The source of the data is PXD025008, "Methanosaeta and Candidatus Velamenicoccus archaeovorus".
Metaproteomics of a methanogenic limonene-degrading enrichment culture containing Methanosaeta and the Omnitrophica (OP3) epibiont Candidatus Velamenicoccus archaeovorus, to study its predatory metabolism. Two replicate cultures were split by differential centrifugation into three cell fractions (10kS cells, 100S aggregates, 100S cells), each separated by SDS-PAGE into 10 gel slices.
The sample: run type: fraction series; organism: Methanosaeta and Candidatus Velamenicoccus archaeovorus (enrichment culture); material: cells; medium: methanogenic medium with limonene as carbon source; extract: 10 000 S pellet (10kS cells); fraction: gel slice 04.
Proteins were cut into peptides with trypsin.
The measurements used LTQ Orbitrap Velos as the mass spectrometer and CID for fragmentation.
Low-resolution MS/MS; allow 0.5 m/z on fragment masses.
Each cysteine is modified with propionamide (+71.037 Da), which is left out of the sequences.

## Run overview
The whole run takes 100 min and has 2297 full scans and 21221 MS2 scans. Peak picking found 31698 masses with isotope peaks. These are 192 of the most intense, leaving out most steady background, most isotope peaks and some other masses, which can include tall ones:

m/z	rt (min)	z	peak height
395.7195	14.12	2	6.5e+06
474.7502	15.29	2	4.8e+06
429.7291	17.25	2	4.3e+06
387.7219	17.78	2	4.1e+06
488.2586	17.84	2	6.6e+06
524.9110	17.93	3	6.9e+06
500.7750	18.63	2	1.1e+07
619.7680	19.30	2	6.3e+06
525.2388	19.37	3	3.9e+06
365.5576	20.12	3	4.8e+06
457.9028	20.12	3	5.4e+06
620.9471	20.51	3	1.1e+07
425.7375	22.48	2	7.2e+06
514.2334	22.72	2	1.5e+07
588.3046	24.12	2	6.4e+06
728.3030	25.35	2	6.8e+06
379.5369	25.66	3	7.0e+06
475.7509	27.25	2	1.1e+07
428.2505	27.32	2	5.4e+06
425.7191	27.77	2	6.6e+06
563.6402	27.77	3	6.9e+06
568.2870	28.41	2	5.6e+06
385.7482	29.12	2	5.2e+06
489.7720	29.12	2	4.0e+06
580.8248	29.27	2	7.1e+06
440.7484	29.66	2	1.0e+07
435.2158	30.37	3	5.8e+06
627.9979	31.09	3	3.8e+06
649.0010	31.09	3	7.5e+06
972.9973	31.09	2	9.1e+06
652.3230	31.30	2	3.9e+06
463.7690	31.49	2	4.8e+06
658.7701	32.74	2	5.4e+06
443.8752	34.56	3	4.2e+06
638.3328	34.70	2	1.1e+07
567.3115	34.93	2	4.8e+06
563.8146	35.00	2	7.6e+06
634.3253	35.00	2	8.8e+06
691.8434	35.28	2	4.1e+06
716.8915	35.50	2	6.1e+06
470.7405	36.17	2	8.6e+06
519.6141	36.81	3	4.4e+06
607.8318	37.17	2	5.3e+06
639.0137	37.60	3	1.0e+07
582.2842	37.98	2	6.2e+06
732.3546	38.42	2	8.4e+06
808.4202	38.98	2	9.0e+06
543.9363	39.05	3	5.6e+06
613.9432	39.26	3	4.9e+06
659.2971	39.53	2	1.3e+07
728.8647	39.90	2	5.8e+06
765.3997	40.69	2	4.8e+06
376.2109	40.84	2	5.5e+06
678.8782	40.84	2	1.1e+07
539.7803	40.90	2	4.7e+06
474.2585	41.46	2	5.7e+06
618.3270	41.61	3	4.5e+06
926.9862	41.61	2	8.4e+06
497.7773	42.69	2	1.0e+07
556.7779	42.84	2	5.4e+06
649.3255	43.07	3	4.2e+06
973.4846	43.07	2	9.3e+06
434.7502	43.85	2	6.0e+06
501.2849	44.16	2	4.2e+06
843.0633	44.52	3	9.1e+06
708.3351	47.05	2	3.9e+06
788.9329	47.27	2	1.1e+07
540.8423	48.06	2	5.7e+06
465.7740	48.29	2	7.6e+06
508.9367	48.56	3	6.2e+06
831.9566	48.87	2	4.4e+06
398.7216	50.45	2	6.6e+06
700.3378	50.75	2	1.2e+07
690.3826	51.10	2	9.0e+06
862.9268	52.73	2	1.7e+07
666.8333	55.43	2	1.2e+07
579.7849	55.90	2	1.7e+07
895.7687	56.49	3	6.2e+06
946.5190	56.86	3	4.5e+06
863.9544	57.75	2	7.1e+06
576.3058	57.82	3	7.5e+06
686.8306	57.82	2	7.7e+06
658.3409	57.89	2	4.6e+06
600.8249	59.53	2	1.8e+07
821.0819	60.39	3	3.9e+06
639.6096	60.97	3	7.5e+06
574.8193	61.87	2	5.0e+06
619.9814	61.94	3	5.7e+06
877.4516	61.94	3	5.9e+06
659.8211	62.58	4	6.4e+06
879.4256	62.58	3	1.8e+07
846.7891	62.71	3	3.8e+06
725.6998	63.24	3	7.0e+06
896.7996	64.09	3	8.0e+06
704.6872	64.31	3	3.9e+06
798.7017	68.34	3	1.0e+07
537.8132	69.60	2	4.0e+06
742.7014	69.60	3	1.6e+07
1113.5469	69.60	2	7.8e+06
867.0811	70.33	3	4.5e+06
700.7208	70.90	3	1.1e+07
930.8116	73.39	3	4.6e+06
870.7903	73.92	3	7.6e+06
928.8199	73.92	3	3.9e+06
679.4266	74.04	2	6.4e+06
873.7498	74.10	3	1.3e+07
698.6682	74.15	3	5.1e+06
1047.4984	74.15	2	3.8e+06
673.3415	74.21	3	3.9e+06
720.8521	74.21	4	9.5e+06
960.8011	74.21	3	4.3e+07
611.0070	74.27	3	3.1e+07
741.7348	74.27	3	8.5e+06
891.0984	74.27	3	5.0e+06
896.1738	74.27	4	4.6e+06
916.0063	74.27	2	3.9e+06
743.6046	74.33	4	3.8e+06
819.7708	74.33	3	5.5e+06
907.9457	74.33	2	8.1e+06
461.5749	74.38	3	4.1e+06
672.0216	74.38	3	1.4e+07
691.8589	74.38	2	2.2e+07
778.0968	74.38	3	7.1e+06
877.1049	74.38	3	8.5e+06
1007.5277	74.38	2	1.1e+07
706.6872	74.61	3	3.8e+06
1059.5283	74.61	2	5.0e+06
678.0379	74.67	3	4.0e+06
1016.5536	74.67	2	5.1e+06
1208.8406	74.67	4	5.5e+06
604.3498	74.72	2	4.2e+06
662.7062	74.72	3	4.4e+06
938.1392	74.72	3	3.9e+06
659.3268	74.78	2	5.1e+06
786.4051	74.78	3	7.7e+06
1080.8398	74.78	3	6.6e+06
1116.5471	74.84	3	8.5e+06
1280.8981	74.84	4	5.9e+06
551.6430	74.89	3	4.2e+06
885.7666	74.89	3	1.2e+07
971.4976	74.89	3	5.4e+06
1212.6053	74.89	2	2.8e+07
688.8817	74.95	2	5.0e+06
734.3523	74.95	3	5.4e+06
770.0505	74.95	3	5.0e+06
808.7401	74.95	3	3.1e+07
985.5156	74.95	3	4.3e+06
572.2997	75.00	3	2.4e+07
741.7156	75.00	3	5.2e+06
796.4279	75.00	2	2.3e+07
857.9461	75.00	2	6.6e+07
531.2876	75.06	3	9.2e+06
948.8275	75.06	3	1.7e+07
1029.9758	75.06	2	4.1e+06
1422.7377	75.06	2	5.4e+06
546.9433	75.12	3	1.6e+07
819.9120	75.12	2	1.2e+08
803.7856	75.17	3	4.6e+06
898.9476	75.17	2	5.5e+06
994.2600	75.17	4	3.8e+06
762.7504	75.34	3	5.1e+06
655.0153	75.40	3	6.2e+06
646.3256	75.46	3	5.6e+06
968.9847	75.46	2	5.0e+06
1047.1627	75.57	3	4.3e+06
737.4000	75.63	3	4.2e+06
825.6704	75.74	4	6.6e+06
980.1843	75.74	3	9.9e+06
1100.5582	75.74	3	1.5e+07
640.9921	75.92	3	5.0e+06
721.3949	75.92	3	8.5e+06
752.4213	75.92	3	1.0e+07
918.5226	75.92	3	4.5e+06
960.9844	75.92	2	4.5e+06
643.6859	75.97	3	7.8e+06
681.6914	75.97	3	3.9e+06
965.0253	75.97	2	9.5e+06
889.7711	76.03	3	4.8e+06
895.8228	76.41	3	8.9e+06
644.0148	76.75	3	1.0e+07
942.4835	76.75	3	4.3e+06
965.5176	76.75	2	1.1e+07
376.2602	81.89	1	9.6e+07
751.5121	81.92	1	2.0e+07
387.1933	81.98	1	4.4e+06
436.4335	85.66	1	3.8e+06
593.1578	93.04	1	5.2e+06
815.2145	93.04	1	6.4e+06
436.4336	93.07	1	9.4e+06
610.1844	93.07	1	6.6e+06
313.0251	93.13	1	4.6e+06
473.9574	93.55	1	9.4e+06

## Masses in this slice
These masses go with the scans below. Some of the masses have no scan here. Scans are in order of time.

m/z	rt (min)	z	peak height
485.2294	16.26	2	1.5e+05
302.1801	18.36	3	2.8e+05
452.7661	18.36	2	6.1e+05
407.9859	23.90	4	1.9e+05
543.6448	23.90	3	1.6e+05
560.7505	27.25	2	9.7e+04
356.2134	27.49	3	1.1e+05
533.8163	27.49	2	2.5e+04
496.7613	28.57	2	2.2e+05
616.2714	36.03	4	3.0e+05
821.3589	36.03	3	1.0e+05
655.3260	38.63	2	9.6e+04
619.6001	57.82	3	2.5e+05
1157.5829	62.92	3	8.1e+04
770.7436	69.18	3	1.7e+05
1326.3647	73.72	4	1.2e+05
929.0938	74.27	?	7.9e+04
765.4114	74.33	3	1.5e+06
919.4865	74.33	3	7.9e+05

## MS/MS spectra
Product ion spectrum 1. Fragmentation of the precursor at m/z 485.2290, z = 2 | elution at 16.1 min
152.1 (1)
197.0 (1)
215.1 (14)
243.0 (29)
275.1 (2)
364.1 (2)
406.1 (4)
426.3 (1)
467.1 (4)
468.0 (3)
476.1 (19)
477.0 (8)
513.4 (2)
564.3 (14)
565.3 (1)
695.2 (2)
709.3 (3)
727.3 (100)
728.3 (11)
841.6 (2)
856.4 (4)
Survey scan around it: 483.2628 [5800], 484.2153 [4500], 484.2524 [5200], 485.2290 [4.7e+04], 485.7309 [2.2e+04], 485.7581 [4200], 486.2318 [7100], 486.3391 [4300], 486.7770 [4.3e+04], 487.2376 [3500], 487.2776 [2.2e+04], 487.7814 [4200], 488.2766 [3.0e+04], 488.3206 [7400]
Peak labels: 215.1 = a2+; 243.0 = b2+; 275.1 = y3+; 406.1 = b3+; 476.1 = prec-H2O++; 564.3 = y6+; 565.3 = y6+ iso1; 695.2 = b6+; 709.3 = y7-H2O+; 727.3 = y7+; 728.3 = y7+ iso1; 856.4 = y8+
Best hit: LEYSSDAGK, 0.99

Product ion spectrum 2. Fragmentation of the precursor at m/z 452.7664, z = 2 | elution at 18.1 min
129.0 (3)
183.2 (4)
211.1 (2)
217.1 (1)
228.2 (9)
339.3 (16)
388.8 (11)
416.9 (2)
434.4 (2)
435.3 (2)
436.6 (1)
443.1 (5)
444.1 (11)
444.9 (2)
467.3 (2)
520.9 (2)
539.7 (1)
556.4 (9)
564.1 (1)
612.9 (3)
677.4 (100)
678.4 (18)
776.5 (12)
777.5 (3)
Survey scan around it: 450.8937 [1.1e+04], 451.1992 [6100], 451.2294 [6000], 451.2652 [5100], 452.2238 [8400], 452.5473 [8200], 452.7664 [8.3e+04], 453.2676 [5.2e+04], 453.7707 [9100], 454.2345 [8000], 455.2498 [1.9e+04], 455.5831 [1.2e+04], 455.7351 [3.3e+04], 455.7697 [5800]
Peak labels: 211.1 = b2-NH3+; 228.2 = b2+; 339.3 = y5++; 388.8 = y6++; 444.1 = prec-H2O++; 467.3 = y3+; 677.4 = y5+; 678.4 = y5+ iso1; 776.5 = y6+; 777.5 = y6+ iso1
Best hit: KVPIYER, 0.98

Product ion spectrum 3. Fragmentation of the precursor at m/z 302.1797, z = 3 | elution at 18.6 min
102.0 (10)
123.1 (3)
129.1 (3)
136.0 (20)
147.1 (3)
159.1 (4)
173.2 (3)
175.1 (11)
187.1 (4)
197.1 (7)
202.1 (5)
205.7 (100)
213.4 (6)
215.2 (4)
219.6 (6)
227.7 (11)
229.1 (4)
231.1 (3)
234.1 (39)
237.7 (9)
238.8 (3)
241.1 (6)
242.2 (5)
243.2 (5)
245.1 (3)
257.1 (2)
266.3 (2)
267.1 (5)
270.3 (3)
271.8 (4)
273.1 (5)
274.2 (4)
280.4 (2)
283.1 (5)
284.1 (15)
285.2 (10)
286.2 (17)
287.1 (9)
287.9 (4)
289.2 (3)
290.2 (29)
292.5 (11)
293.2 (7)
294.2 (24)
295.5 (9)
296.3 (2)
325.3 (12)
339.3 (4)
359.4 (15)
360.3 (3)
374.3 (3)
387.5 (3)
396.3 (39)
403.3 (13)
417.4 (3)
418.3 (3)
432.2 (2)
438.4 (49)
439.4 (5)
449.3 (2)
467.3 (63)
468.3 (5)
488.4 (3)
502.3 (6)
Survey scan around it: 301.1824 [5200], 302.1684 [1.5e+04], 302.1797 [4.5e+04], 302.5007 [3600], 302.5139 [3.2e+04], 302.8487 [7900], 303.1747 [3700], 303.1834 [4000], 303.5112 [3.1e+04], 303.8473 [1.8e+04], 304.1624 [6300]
Peak labels: 136.0 = imm Y; 175.1 = y1+; 234.1 = y3++; 286.2 = y2-H2O+; 325.3 = b3+; 438.4 = b4+; 439.4 = b4+ iso1; 449.3 = y3-H2O+; 467.3 = y3+; 468.3 = y3+ iso1
Best hit: KVPIYER, 0.85

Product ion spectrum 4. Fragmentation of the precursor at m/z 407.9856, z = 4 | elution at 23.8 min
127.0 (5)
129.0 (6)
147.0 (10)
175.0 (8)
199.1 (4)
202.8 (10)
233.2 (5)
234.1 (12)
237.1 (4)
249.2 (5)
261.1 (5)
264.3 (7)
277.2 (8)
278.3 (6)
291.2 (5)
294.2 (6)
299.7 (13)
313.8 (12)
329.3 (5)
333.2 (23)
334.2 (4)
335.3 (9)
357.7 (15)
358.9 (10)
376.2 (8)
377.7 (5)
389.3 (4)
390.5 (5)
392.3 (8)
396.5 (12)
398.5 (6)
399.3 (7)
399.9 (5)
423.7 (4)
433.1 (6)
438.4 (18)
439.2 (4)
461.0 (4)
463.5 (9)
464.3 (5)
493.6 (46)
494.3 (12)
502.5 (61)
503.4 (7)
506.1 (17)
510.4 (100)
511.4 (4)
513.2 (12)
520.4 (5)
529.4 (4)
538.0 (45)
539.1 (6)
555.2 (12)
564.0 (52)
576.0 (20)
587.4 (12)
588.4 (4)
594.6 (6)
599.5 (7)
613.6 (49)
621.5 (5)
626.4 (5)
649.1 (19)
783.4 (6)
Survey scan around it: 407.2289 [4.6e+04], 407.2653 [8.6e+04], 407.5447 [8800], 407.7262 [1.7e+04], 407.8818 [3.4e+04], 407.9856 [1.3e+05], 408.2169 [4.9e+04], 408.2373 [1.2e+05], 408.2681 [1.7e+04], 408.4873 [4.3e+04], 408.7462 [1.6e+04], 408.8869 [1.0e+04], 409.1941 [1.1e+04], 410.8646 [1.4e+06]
Peak labels: 147.0 = y1+; 202.8 = y4++; 234.1 = y2+; 313.8 = b6++; 333.2 = y3+; 335.3 = y9+++; 376.2 = b10+++; 377.7 = b7++; 438.4 = y8++; 463.5 = y13+++; 502.5 = y9++; 506.1 = y14+++; 538.0 = y10++; 564.0 = b10++; 613.6 = b11++; 626.4 = b6+; 649.1 = b12++
Best hit: LKAELAQDKEVAVSK, 0.99

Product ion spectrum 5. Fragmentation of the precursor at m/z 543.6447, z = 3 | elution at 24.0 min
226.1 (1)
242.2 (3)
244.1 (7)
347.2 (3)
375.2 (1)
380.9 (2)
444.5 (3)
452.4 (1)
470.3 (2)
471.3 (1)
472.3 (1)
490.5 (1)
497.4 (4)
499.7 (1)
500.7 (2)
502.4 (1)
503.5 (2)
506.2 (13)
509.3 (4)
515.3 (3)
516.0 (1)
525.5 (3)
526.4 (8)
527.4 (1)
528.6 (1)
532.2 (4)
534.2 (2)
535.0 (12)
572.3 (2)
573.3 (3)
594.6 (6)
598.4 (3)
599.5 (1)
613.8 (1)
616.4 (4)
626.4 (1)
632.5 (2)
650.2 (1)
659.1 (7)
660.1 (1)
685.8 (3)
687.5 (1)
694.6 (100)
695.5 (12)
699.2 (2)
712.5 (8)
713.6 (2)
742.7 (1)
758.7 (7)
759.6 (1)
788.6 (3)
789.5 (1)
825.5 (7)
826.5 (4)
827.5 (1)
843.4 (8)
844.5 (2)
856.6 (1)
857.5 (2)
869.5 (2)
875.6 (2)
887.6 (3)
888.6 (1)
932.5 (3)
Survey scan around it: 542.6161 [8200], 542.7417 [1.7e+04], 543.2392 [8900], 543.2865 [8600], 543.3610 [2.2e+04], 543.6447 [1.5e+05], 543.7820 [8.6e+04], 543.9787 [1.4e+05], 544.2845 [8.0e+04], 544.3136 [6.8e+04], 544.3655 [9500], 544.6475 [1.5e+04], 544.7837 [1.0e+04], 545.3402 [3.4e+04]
Peak labels: 242.2 = b2+; 506.2 = y14+++; 594.6 = y11++; 632.5 = y6+; 659.1 = y12++; 694.6 = y13++; 875.6 = y8+
Best hit: LKAELAQDKEVAVSK, 0.99

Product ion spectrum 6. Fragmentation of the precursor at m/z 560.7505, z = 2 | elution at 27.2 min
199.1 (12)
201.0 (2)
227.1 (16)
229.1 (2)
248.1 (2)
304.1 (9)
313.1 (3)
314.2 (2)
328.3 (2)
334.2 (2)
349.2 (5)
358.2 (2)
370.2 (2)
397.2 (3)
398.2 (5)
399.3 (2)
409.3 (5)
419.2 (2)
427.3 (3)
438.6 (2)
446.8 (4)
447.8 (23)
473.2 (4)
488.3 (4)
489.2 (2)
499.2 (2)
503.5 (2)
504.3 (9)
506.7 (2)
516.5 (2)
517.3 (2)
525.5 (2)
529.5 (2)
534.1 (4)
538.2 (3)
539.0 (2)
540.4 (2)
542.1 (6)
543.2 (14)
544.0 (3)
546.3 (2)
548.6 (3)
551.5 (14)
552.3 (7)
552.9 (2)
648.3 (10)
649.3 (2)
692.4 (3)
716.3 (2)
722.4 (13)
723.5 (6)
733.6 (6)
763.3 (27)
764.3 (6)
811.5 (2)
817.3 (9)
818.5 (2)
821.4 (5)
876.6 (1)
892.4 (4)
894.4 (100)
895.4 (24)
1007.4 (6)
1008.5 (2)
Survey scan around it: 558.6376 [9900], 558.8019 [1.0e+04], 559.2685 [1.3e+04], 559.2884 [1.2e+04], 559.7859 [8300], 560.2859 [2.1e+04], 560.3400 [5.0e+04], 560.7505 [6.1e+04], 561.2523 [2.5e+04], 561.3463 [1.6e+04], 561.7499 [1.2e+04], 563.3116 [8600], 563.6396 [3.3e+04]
Peak labels: 199.1 = a2+; 227.1 = b2+; 304.1 = y2+; 419.2 = y3+; 447.8 = y7++; 473.2 = b4+; 504.3 = y8++; 551.5 = prec-H2O++; 648.3 = y5+; 649.3 = y5+ iso1; 763.3 = y6+; 764.3 = y6+ iso1; 817.3 = b7+; 818.5 = b7+ iso1; 894.4 = y7+; 895.4 = y7+ iso1; 1007.4 = y8+; 1008.5 = y8+ iso1
Best hit: ILMDNDDER, 0.99

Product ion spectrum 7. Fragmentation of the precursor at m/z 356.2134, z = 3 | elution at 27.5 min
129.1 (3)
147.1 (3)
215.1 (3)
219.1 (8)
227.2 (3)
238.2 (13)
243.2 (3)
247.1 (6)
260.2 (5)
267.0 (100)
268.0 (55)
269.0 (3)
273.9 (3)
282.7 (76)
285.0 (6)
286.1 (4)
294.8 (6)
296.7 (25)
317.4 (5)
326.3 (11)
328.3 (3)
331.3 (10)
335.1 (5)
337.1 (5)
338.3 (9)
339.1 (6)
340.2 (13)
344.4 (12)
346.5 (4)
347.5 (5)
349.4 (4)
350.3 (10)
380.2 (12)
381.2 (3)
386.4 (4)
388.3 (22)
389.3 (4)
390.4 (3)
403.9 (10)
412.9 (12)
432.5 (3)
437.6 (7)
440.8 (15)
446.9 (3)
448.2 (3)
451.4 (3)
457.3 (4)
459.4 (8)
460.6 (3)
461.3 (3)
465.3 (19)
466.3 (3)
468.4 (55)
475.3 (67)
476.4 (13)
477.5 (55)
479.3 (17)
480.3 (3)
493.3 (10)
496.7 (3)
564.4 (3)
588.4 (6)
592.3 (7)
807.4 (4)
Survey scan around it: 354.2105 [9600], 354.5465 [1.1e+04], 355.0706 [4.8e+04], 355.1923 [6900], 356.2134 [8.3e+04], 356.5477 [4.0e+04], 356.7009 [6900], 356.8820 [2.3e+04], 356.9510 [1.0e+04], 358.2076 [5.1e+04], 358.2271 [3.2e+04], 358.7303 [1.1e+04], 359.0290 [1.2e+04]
Peak labels: 129.1 = y1-H2O+; 147.1 = y1+; 215.1 = a2+; 238.2 = y5++; 260.2 = y2+; 294.8 = y6++; 296.7 = b5++; 331.3 = y3+; 340.2 = b6++; 344.4 = y7++; 350.3 = prec-H2O+++; 380.2 = b3+; 381.2 = b3+ iso1; 388.3 = y4+; 389.3 = y4+ iso1; 412.9 = y8++; 468.4 = y9-H2O++; 475.3 = y5+; 476.4 = y5+ iso1; 477.5 = y9++; 479.3 = b4+; 480.3 = b4+ iso1; 588.4 = y6+; 592.3 = b5+; 807.4 = b8+
Best hit: LEHVLSGALK, 0.99

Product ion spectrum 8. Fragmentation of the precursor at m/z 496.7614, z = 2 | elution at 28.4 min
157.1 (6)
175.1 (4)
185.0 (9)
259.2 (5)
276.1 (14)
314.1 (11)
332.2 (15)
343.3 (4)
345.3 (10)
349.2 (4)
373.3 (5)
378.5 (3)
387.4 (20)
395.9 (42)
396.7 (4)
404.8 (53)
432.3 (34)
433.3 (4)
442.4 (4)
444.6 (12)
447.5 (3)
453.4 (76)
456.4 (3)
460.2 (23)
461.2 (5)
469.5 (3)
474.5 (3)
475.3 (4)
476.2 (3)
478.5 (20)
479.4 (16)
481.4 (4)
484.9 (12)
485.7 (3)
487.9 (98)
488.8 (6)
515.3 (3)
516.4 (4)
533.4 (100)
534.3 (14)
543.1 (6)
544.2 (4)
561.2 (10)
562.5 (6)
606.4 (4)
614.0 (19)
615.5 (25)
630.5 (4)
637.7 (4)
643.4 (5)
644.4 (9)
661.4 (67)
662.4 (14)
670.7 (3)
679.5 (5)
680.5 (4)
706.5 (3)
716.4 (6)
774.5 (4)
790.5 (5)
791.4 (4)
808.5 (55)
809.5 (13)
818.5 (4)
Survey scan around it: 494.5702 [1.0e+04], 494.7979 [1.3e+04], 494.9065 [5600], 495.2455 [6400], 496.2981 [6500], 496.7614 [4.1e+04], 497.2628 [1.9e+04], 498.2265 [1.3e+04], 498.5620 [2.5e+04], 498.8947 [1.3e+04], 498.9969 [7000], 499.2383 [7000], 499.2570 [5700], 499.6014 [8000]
Peak labels: 175.1 = y1+; 185.0 = b2+; 314.1 = b3-H2O+; 332.2 = b3+; 345.3 = y3+; 395.9 = y7-H2O++; 404.8 = y7++; 432.3 = y4+; 433.3 = y4+ iso1; 453.4 = y8++; 460.2 = b4+; 461.2 = b4+ iso1; 487.9 = prec-H2O++; 515.3 = y5-H2O+; 516.4 = y5-NH3+; 533.4 = y5+; 534.3 = y5+ iso1; 561.2 = b5+; 643.4 = y6-H2O+; 644.4 = y6-NH3+; 661.4 = y6+; 662.4 = y6+ iso1; 808.5 = y7+; 809.5 = y7+ iso1; 818.5 = b8+
Best hit: SPFQTSGLR, 0.99

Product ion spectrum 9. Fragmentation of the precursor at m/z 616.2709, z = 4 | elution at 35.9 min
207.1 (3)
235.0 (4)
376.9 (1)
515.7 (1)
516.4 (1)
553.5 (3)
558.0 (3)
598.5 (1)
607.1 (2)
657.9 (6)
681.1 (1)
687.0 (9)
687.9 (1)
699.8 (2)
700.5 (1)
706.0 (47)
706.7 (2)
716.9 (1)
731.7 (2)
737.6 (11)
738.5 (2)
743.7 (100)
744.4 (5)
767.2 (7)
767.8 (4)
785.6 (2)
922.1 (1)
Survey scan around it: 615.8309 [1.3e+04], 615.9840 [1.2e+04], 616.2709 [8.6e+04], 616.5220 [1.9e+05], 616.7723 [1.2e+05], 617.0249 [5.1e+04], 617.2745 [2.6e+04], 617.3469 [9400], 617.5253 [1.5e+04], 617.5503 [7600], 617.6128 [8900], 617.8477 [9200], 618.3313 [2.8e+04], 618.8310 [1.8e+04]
Peak labels: 235.0 = b2+; 657.9 = y17+++; 687.0 = y18+++; 706.0 = y19+++; 737.6 = y20-H2O+++; 743.7 = y20+++
Best hit: YALGSGASWHEGTDYDNPEHQK, 0.99

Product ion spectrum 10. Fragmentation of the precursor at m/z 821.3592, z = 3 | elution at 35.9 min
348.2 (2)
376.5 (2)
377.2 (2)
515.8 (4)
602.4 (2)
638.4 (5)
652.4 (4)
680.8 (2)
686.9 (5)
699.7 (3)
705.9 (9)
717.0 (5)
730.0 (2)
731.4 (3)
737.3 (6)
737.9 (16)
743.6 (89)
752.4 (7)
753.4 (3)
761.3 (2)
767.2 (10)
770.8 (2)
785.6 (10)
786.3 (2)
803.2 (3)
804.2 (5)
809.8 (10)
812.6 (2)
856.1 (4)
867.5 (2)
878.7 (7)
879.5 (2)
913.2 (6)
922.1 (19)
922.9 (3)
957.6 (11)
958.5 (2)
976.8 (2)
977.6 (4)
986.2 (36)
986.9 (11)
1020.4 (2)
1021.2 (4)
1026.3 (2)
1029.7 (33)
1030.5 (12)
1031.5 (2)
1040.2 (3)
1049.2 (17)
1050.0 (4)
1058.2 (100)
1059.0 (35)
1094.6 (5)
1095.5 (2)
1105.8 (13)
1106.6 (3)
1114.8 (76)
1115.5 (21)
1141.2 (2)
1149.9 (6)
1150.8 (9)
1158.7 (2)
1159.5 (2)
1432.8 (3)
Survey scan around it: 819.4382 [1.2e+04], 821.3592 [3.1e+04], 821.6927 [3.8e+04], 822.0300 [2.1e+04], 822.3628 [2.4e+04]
Peak labels: 348.2 = b3+; 638.4 = y5+; 652.4 = y11++; 705.9 = y19+++; 743.6 = y20+++; 752.4 = y6+; 753.4 = y6+ iso1; 767.2 = y21+++; 785.6 = y13++; 856.1 = b16++; 867.5 = y7+; 878.7 = y14++; 922.1 = y15++; 957.6 = y16++; 986.2 = y17++; 1029.7 = y18++; 1049.2 = y19-H2O++; 1058.2 = y19++; 1094.6 = b20++; 1105.8 = y20-H2O++; 1114.8 = y20++; 1158.7 = b21++
Best hit: YALGSGASWHEGTDYDNPEHQK, 0.99

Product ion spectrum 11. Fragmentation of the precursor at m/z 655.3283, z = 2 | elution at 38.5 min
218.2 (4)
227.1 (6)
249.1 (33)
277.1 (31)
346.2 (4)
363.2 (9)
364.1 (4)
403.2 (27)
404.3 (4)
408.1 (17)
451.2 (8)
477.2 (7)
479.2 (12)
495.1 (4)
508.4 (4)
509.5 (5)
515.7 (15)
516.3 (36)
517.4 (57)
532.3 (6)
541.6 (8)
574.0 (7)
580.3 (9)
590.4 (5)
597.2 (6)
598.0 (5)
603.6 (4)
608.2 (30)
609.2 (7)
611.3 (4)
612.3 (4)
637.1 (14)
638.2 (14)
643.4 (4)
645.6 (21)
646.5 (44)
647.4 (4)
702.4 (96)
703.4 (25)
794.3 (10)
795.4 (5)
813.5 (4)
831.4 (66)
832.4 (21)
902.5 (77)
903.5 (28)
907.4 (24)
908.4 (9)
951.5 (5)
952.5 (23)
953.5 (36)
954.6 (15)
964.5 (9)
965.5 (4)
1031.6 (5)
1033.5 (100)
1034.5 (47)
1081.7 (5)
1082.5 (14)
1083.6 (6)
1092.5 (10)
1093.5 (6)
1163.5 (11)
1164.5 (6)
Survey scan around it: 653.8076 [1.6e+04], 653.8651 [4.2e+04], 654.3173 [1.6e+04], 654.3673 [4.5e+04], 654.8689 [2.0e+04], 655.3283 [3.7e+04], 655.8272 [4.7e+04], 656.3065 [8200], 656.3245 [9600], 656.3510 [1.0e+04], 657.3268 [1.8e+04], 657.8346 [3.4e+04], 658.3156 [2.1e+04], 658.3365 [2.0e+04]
Peak labels: 218.2 = y2+; 249.1 = a2+; 277.1 = b2+; 346.2 = y3+; 403.2 = y4+; 404.3 = y4+ iso1; 408.1 = b3+; 451.2 = a4+; 479.2 = b4+; 516.3 = y5+; 517.4 = y10++; 574.0 = y11++; 580.3 = a5+; 590.4 = b5-H2O+; 608.2 = b5+; 609.2 = b5+ iso1; 646.5 = prec-H2O++; 702.4 = y7+; 703.4 = y7+ iso1; 794.3 = b7+; 795.4 = b7+ iso1; 813.5 = y8-H2O+; 831.4 = y8+; 832.4 = y8+ iso1; 902.5 = y9+; 903.5 = y9+ iso1; 907.4 = b8+; 908.4 = b8+ iso1; 964.5 = b9+; 965.5 = b9+ iso1; 1033.5 = y10+; 1034.5 = y10+ iso1; 1092.5 = b10+; 1093.5 = b10+ iso1; 1163.5 = b11+; 1164.5 = b11+ iso1
Best hit: YLMAEGELGQAK, 0.99

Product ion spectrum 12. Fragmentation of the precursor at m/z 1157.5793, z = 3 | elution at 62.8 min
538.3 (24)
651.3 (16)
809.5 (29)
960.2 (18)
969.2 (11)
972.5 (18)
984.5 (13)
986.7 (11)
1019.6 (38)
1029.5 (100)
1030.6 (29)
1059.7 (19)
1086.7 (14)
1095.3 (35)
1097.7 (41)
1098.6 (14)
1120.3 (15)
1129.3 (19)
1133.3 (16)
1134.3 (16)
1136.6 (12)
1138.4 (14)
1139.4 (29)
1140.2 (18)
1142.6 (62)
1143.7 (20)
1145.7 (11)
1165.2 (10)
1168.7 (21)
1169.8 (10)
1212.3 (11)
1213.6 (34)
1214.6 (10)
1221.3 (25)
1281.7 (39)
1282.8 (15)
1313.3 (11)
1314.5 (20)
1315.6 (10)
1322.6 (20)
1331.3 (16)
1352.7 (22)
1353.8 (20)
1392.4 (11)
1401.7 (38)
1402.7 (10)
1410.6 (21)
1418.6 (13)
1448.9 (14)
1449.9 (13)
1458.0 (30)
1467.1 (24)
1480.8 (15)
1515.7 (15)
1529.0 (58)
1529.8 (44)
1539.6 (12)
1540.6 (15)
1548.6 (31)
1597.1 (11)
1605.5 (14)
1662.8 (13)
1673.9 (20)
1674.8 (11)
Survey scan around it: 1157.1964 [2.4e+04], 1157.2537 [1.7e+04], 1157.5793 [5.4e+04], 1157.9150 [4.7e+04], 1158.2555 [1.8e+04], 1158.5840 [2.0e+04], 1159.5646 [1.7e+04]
Peak labels: none
Best hit: unassigned

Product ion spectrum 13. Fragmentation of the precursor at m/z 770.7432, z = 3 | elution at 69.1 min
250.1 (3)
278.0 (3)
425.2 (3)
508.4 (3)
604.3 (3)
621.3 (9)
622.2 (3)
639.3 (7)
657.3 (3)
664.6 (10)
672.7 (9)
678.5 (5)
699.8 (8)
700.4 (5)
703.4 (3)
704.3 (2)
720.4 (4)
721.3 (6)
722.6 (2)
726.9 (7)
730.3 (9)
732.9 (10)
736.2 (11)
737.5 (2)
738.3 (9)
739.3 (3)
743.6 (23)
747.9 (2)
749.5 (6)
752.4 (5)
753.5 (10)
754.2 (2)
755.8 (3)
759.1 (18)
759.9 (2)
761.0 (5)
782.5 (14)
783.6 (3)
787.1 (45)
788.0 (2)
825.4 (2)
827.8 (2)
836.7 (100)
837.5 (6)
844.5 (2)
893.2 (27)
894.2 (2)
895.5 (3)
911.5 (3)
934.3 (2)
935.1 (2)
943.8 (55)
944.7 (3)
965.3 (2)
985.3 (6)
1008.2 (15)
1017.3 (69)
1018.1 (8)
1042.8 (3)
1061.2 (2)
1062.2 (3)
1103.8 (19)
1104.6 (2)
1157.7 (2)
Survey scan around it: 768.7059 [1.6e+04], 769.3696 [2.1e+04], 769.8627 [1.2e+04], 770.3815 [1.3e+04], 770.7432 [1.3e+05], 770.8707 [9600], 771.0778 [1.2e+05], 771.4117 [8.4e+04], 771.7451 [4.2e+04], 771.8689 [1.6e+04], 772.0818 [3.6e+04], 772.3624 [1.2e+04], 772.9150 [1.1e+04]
Peak labels: 250.1 = a2+; 278.0 = b2+; 425.2 = b3+; 621.3 = b5-H2O+; 639.3 = b5+; 664.6 = y12++; 672.7 = y19-H2O+++ or y19-NH3+++; 720.4 = b6-H2O+; 721.3 = b6-NH3+; 732.9 = y20+++; 738.3 = b6+; 739.3 = b6+ iso1; 743.6 = y14++; 782.5 = y7+; 783.6 = y7+ iso1; 787.1 = y15++; 825.4 = b7+; 836.7 = y16++; 893.2 = y17++; 943.8 = y18++; 1008.2 = y19-H2O++; 1017.3 = y19++; 1042.8 = y9+; 1157.7 = y10+
Best hit: NYM[+15.9949]TLVSSAGIDFLPAITRPK, 0.99

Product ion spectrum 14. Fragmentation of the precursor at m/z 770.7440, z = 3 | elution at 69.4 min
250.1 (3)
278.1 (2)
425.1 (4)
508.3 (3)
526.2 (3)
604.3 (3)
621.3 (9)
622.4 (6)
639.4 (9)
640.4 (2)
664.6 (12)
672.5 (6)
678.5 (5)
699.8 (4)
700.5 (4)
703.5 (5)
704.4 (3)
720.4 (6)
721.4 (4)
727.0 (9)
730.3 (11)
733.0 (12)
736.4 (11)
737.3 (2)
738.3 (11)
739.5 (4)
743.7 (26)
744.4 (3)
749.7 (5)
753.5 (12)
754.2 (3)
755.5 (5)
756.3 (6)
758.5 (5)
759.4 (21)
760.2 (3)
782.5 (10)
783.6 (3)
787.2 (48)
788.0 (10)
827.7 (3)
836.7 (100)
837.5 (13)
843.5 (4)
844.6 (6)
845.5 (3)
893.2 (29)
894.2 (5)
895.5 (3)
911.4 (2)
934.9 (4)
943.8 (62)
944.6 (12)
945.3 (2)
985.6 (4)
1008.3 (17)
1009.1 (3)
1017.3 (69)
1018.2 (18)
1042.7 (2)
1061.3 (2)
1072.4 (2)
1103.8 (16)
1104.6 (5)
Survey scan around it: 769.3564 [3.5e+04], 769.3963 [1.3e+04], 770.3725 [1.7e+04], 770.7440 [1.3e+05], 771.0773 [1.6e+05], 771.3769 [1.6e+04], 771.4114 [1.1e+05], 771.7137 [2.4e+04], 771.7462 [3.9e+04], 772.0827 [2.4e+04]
Same precursor as scan 13 and at about the same time. The peaks in common include scan 13's y12++, y14++, y15++, y16++, y17++, y18++, y19++ and y20+++.
Peak labels: 250.1 = a2+; 278.1 = b2+; 425.1 = b3+; 526.2 = b4+; 621.3 = b5-H2O+; 639.4 = b5+; 640.4 = b5+ iso1; 664.6 = y12++; 720.4 = b6-H2O+; 733.0 = y20+++; 738.3 = b6+; 739.5 = b6+ iso1; 743.7 = y14++; 782.5 = y7+; 783.6 = y7+ iso1; 787.2 = y15++; 836.7 = y16++; 893.2 = y17++; 943.8 = y18++; 1008.3 = y19-H2O++; 1017.3 = y19++; 1042.7 = y9+
Best hit: NYM[+15.9949]TLVSSAGIDFLPAITRPK, 0.99

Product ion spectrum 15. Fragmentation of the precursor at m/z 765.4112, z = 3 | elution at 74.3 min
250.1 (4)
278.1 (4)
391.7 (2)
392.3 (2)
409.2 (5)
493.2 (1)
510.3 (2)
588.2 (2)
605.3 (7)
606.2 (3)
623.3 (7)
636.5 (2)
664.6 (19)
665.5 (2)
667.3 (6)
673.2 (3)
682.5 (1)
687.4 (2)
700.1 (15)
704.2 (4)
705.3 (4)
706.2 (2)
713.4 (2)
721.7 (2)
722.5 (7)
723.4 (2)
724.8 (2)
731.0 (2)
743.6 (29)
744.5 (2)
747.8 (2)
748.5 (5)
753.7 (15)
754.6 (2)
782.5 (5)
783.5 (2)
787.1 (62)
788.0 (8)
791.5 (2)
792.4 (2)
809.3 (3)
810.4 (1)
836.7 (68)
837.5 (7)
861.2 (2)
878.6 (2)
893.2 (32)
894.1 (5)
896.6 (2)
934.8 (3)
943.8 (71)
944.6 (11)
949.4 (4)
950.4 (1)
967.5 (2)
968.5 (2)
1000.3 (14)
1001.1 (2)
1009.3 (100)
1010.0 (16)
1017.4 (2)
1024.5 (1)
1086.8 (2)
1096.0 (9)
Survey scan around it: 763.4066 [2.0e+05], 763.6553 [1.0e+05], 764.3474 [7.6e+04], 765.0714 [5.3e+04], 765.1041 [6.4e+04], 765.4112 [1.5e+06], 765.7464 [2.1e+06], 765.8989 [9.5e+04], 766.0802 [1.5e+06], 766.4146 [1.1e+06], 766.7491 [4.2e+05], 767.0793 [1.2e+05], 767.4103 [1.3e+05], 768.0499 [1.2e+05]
Relative to scan 13, the neutral mass is about 16.00 Da lighter. Recurring here: that scan's b2+, y7+, y12++, y14++, y15++, y16++, y17++ and y18++. Shifted by that mass, divided by the ion's charge: scan 13's b3+ to 409.2, b5+ to 623.3, b6+ to 722.5, b7+ to 809.3, y19++ to 1009.3.
Peak labels: 250.1 = a2+; 278.1 = b2+; 409.2 = b3+; 510.3 = b4+; 605.3 = b5-H2O+; 623.3 = b5+; 664.6 = y12++; 700.1 = y13++; 705.3 = b6-NH3+; 706.2 = b6-NH3+ iso1; 722.5 = b6+; 723.4 = b6+ iso1; 743.6 = y14++; 782.5 = y7+; 783.5 = y7+ iso1; 787.1 = y15++; 809.3 = b7+; 810.4 = b7+ iso1; 836.7 = y16++; 893.2 = y17++; 943.8 = y18++; 949.4 = b9-H2O+; 950.4 = b9-H2O+ iso1; 967.5 = b9+; 968.5 = b9+ iso1; 1000.3 = y19-H2O++; 1009.3 = y19++; 1024.5 = b10+
Best hit: NYMTLVSSAGIDFLPAITRPK, 0.99

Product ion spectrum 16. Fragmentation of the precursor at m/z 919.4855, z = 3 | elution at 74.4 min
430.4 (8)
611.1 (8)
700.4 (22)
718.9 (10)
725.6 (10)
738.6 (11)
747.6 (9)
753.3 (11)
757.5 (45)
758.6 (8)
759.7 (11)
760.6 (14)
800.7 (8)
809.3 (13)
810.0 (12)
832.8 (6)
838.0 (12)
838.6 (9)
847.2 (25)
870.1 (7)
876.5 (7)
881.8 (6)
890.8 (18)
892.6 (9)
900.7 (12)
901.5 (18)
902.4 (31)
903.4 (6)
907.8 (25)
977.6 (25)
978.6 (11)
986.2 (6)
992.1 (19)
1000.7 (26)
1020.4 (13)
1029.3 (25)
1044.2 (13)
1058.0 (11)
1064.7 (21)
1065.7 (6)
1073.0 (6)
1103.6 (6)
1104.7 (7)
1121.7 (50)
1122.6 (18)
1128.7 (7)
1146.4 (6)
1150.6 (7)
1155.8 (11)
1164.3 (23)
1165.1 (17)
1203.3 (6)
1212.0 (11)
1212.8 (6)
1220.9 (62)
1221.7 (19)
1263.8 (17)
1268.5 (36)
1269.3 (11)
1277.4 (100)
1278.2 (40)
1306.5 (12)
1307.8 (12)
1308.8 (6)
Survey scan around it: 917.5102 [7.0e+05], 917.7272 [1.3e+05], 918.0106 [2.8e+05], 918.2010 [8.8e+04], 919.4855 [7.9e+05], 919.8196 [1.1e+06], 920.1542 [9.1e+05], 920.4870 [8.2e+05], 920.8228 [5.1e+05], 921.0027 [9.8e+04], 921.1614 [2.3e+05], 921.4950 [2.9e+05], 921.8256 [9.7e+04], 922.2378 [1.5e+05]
Peak labels: 430.4 = y4+; 611.1 = y13++; 700.4 = y7+; 725.6 = b12++; 747.6 = y15++; 757.5 = y8+; 758.6 = y8+ iso1; 847.2 = b15++; 890.8 = b16++; 902.4 = y9-H2O+; 903.4 = y9-H2O+ iso1; 977.6 = y10+; 978.6 = y10+ iso1; 1000.7 = b18++; 1029.3 = b19++; 1058.0 = b20++ or y21-H2O++; 1064.7 = y11+; 1065.7 = y11+ iso1; 1103.6 = y12-H2O+; 1104.7 = y12-NH3+; 1121.7 = y12+; 1122.6 = y12+ iso1; 1150.6 = b10+; 1164.3 = b22++; 1220.9 = b23++ or y13+; 1263.8 = b11+; 1268.5 = b24-H2O++; 1277.4 = b24++; 1307.8 = y14+; 1308.8 = y14+ iso1
Best hit: LILHFPEDNAIWSVGSGYGGNVLLGK, 0.90

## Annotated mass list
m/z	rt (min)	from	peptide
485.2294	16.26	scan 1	LEYSSDAGK
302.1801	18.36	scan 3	KVPIYER
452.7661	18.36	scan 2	KVPIYER
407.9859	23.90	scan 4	LKAELAQDKEVAVSK
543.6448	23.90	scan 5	LKAELAQDKEVAVSK
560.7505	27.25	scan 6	ILMDNDDER
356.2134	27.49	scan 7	LEHVLSGALK
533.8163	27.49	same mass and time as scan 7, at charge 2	LEHVLSGALK
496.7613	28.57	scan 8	SPFQTSGLR
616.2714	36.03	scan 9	YALGSGASWHEGTDYDNPEHQK
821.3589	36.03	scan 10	YALGSGASWHEGTDYDNPEHQK
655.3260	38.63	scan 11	YLMAEGELGQAK
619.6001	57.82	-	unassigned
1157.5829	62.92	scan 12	unassigned
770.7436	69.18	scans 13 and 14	NYM[+15.9949]TLVSSAGIDFLPAITRPK
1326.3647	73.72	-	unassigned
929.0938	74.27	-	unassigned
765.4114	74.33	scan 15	NYMTLVSSAGIDFLPAITRPK
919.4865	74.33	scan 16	LILHFPEDNAIWSVGSGYGGNVLLGK